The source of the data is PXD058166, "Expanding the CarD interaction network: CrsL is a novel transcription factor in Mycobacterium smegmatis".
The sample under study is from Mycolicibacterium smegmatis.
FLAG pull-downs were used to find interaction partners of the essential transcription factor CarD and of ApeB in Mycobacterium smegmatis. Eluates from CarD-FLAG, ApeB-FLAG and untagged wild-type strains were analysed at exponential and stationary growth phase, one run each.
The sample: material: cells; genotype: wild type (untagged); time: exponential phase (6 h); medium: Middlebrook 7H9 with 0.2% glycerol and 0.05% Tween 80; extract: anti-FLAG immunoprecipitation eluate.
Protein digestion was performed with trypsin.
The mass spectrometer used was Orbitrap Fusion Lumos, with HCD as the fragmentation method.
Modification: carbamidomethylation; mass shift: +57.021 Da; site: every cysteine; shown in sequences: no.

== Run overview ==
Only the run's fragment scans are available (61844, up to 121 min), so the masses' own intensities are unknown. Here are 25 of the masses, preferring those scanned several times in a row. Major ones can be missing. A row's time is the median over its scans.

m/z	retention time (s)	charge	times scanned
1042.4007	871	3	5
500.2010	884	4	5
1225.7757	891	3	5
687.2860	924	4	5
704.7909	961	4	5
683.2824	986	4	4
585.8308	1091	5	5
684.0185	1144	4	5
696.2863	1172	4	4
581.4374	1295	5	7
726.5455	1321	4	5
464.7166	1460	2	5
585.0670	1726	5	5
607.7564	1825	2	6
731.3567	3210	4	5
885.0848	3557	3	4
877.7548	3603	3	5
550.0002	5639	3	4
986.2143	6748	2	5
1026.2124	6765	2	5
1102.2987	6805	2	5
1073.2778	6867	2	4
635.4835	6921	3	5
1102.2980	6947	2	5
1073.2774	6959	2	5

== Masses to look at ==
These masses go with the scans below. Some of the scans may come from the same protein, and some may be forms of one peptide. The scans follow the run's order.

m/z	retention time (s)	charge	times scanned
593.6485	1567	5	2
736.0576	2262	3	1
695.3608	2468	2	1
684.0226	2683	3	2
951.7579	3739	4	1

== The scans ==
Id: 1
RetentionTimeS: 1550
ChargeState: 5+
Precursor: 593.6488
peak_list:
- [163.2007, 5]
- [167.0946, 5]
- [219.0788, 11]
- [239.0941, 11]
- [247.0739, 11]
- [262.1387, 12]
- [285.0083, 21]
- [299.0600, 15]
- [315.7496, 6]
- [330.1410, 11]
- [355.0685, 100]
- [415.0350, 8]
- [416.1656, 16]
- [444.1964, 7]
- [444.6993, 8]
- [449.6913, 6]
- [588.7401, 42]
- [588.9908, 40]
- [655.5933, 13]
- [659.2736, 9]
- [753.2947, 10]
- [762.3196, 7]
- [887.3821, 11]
Sequences that fit: no reliable match

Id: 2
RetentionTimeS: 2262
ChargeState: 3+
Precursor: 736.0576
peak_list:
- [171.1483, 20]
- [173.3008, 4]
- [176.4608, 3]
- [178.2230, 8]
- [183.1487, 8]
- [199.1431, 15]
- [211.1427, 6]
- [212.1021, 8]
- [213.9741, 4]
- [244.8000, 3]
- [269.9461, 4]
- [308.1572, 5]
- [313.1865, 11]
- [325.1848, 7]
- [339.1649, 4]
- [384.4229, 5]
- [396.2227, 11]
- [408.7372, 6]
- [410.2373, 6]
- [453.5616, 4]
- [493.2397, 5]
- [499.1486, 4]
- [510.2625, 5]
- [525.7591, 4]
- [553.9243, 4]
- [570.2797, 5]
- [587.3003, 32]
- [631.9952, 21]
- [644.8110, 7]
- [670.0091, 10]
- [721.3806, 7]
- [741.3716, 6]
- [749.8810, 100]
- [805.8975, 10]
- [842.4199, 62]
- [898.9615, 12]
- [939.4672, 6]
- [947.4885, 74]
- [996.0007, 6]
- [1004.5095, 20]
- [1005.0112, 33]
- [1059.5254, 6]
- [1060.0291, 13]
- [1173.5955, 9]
Sequences that fit:
1. VVNPLGQPIDGQGDIAAETRR | probable, 90%
From: ATP synthase subunit alpha (atpA, A0R202)
Fragment matches: a2 at 171.1483, internal-PL-CO at 183.1487, b2 at 199.1431, internal-PL at 211.1427, internal-NP at 212.1021, b3 at 313.1865, internal-NPL at 325.1848, internal-PLGQ at 396.2227, y7++ at 408.7372, b4 at 410.2373, y11++ at 587.3003, y18+++ at 631.9952, y12++ at 644.8110, y19+++ at 670.0091, y14-NH3++ at 741.3716, y14++ at 749.8810, y16++ at 842.4199, y17++ at 898.9615, y18++ at 947.4885, y19-NH3++ at 996.0007, y19++ at 1004.5095, y19++ isotope at 1005.0112, y11 at 1173.5955

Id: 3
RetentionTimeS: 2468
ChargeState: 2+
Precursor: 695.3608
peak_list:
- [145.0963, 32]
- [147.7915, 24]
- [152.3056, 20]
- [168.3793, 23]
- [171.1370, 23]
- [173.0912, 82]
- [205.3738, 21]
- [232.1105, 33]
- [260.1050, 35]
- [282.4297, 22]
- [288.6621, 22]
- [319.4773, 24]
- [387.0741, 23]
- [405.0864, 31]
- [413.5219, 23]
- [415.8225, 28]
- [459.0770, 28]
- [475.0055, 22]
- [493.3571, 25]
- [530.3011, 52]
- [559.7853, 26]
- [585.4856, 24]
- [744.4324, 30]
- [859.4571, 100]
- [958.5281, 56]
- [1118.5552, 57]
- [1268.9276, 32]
Sequences that fit:
1. TAVCVDTILNQR | confident, 99%
From: ATP synthase subunit alpha (atpA, A0R202)
Fragment matches: a2 at 145.0963, b2 at 173.0912, internal-VC-CO at 232.1105, internal-VC at 260.1050, y4 at 530.3011, y9++ at 559.7853, y6 at 744.4324, y7 at 859.4571, y8 at 958.5281, y9 at 1118.5552

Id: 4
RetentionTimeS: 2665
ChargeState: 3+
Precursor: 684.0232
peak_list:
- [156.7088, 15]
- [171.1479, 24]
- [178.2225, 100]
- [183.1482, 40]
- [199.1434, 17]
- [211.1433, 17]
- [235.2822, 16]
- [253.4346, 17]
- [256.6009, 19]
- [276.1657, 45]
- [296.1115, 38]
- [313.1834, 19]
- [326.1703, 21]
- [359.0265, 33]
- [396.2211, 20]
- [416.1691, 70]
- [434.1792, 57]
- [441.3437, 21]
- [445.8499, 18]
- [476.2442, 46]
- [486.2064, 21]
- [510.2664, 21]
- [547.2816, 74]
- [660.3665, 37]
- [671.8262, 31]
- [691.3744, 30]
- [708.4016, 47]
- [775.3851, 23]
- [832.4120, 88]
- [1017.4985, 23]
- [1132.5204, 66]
Against scan 2, this peptide measures about 156.10 Da lighter. Recurring here: that scan's b2 and b3. Moved by the same mass, divided by the ion's charge: scan 2's y11 to 1017.4985 (y10 here), y14++ to 671.8262 (y13++ here).
Sequences that fit:
1. VVNPLGQPIDGQGDIAAETR | confident, 99%
From: ATP synthase subunit alpha (atpA, A0R202)
Fragment matches: a2 at 171.1479, internal-PL-CO at 183.1482, b2 at 199.1434, internal-PL at 211.1433, y2 at 276.1657, b3 at 313.1834, internal-PID at 326.1703, internal-PLGQ at 396.2211, y4 at 476.2442, y5 at 547.2816, y6 at 660.3665, y13++ at 671.8262, b7-NH3 at 691.3744, b7 at 708.4016, y7 at 775.3851, y8 at 832.4120, y10 at 1017.4985, y11 at 1132.5204

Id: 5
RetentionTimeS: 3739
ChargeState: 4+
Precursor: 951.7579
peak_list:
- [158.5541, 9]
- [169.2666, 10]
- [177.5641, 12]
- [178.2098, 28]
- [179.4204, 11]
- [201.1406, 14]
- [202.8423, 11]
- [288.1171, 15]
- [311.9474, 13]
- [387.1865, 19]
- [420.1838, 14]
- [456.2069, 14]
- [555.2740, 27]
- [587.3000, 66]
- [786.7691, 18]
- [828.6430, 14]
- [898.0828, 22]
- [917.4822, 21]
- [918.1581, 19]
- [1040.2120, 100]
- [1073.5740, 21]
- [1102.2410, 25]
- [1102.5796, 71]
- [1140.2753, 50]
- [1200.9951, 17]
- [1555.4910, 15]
Sequences that fit:
1. TGEVLSVPVGDAFLGRVVNPLGQPIDGQGDIAAETRR | possible, 60%
From: ATP synthase subunit alpha (atpA, A0R202), if the peptide is right
Fragment matches: b3 at 288.1171, b4 at 387.1865, b6 at 587.3000, y26+++ at 917.4822, y30+++ at 1040.2120, y32+++ at 1102.2410, y32+++ isotope at 1102.5796

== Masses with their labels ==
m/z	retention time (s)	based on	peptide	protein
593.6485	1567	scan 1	unlabelled	-
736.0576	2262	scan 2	VVNPLGQPIDGQGDIAAETRR	atpA
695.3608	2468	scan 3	TAVCVDTILNQR	atpA
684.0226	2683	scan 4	VVNPLGQPIDGQGDIAAETR	atpA
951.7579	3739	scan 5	TGEVLSVPVGDAFLGRVVNPLGQPIDGQGDIAAETRR (uncertain)	atpA, if the peptide is right

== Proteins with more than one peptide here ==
- Scans 2, 3 and 4: 3 peptides of ATP synthase subunit alpha (atpA, A0R202). These scans cover residues 110-130 and 179-190 of its 548 residues. Scan 5 may belong here too.